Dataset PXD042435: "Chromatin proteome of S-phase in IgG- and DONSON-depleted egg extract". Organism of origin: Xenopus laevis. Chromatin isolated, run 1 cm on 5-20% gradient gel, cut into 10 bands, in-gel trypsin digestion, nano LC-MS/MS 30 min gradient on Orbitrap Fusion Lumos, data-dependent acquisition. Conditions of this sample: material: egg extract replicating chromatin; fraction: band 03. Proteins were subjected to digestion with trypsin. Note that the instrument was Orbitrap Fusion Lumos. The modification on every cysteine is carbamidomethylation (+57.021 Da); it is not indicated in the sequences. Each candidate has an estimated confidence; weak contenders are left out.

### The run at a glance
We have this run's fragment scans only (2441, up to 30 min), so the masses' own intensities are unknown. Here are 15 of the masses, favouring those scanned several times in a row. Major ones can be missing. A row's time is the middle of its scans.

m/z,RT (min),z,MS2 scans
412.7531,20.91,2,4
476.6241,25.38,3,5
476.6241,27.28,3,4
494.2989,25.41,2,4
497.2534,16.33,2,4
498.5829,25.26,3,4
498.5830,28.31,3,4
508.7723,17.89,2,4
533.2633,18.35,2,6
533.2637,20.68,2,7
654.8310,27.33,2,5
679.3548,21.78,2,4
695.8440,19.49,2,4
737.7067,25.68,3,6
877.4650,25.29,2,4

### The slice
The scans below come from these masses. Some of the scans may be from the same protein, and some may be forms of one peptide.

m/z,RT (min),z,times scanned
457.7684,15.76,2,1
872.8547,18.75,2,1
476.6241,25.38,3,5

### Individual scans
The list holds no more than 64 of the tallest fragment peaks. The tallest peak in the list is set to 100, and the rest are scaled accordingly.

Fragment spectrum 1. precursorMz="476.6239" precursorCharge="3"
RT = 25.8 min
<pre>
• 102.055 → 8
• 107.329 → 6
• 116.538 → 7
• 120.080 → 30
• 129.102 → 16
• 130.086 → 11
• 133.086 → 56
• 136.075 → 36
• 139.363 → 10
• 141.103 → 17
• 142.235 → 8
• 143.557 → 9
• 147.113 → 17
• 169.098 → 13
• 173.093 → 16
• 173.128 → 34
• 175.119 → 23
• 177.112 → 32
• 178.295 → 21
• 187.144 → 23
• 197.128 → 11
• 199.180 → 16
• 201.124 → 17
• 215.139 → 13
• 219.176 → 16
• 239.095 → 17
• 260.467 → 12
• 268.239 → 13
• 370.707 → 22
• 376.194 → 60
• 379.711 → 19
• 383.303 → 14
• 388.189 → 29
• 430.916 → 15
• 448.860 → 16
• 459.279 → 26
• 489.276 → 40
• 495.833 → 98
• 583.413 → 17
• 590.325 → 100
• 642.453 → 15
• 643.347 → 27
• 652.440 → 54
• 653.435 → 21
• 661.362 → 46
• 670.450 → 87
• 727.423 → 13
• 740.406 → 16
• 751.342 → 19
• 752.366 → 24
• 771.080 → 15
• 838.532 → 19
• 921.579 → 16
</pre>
Assignments: -
Sequence: unassigned

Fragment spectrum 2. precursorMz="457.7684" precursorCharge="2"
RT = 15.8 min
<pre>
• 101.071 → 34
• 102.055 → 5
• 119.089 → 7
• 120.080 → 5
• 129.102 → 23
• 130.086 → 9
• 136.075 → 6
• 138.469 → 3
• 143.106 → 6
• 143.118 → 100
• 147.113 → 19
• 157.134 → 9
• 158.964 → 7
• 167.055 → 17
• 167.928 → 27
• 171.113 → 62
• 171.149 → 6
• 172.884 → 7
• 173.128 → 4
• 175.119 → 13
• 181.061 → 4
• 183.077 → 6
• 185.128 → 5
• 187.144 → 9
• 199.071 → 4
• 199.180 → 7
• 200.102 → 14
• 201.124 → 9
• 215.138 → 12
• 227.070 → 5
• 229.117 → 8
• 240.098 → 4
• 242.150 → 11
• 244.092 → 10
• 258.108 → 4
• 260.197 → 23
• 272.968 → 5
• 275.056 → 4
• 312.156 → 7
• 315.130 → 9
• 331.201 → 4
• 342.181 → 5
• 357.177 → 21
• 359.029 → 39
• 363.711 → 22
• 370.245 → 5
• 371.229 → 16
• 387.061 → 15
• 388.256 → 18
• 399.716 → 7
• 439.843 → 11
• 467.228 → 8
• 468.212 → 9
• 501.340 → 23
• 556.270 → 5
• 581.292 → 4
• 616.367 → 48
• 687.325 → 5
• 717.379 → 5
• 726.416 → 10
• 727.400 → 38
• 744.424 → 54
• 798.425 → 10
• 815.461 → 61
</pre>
Assignments: {"147.113": "y1 +K", "260.197": "y2 +L", "388.256": "y3 +Q", "501.340": "y4 +I", "616.367": "y5 +D", "744.424": "y6 +Q", "815.461": "y7 +A", "171.113": "b2 +VA", "129.102": "y1-H2O", "130.086": "y1-NH3", "370.245": "y3-H2O", "371.229": "y3-NH3", "726.416": "y6-H2O", "727.400": "y6-NH3", "363.711": "y6-H2O(2+)", "143.118": "a2", "200.102": "int(AQ)", "201.124": "int(DI-CO)", "229.117": "int(DI)", "242.150": "int(IQ)", "244.092": "int(QD)", "315.130": "int(AQD)", "357.177": "int(QDI)", "101.071": "Q immonium"}
Sequence: VAQDIQLK
Probability: 0.99
Other possibilities: n/a

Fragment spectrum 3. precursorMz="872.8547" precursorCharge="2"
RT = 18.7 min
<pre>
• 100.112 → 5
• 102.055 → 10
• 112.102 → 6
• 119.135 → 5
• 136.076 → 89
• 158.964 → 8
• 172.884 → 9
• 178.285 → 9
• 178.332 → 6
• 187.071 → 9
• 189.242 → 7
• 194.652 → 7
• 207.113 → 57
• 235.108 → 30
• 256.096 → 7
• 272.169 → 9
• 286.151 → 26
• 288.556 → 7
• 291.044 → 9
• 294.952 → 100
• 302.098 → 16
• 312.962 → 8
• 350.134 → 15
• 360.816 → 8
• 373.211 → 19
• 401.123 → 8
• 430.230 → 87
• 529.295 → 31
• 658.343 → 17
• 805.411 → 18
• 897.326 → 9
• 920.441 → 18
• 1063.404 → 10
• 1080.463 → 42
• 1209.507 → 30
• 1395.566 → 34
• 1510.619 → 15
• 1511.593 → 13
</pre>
Assignments: {"373.211": "y3 +PEK", "430.230": "y4 +G", "529.295": "y5 +V", "658.343": "y6 +E", "805.411": "y7 +F", "920.441": "y8 +D", "1080.463": "y9 +C", "1209.507": "y10 +E", "1395.566": "y12 +GE", "1510.619": "y13 +D", "235.108": "b2 +YA", "350.134": "b3 +D", "207.113": "a2", "187.071": "int(AD)", "302.098": "int(DGE)", "102.055": "E immonium", "136.076": "Y immonium"}
Sequence: YADGEECDFEVGPEK
Probability: 0.99
Other possibilities: n/a

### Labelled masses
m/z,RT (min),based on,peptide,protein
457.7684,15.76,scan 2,VAQDIQLK,baz1b
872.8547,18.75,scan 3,YADGEECDFEVGPEK,baz1b
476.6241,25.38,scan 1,no label,-

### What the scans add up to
- Scans 2 and 3: 2 peptides of Tyrosine-protein kinase BAZ1B (baz1b, A8DZJ1). These scans cover residues 120-134 and 174-181 of its 1441 residues.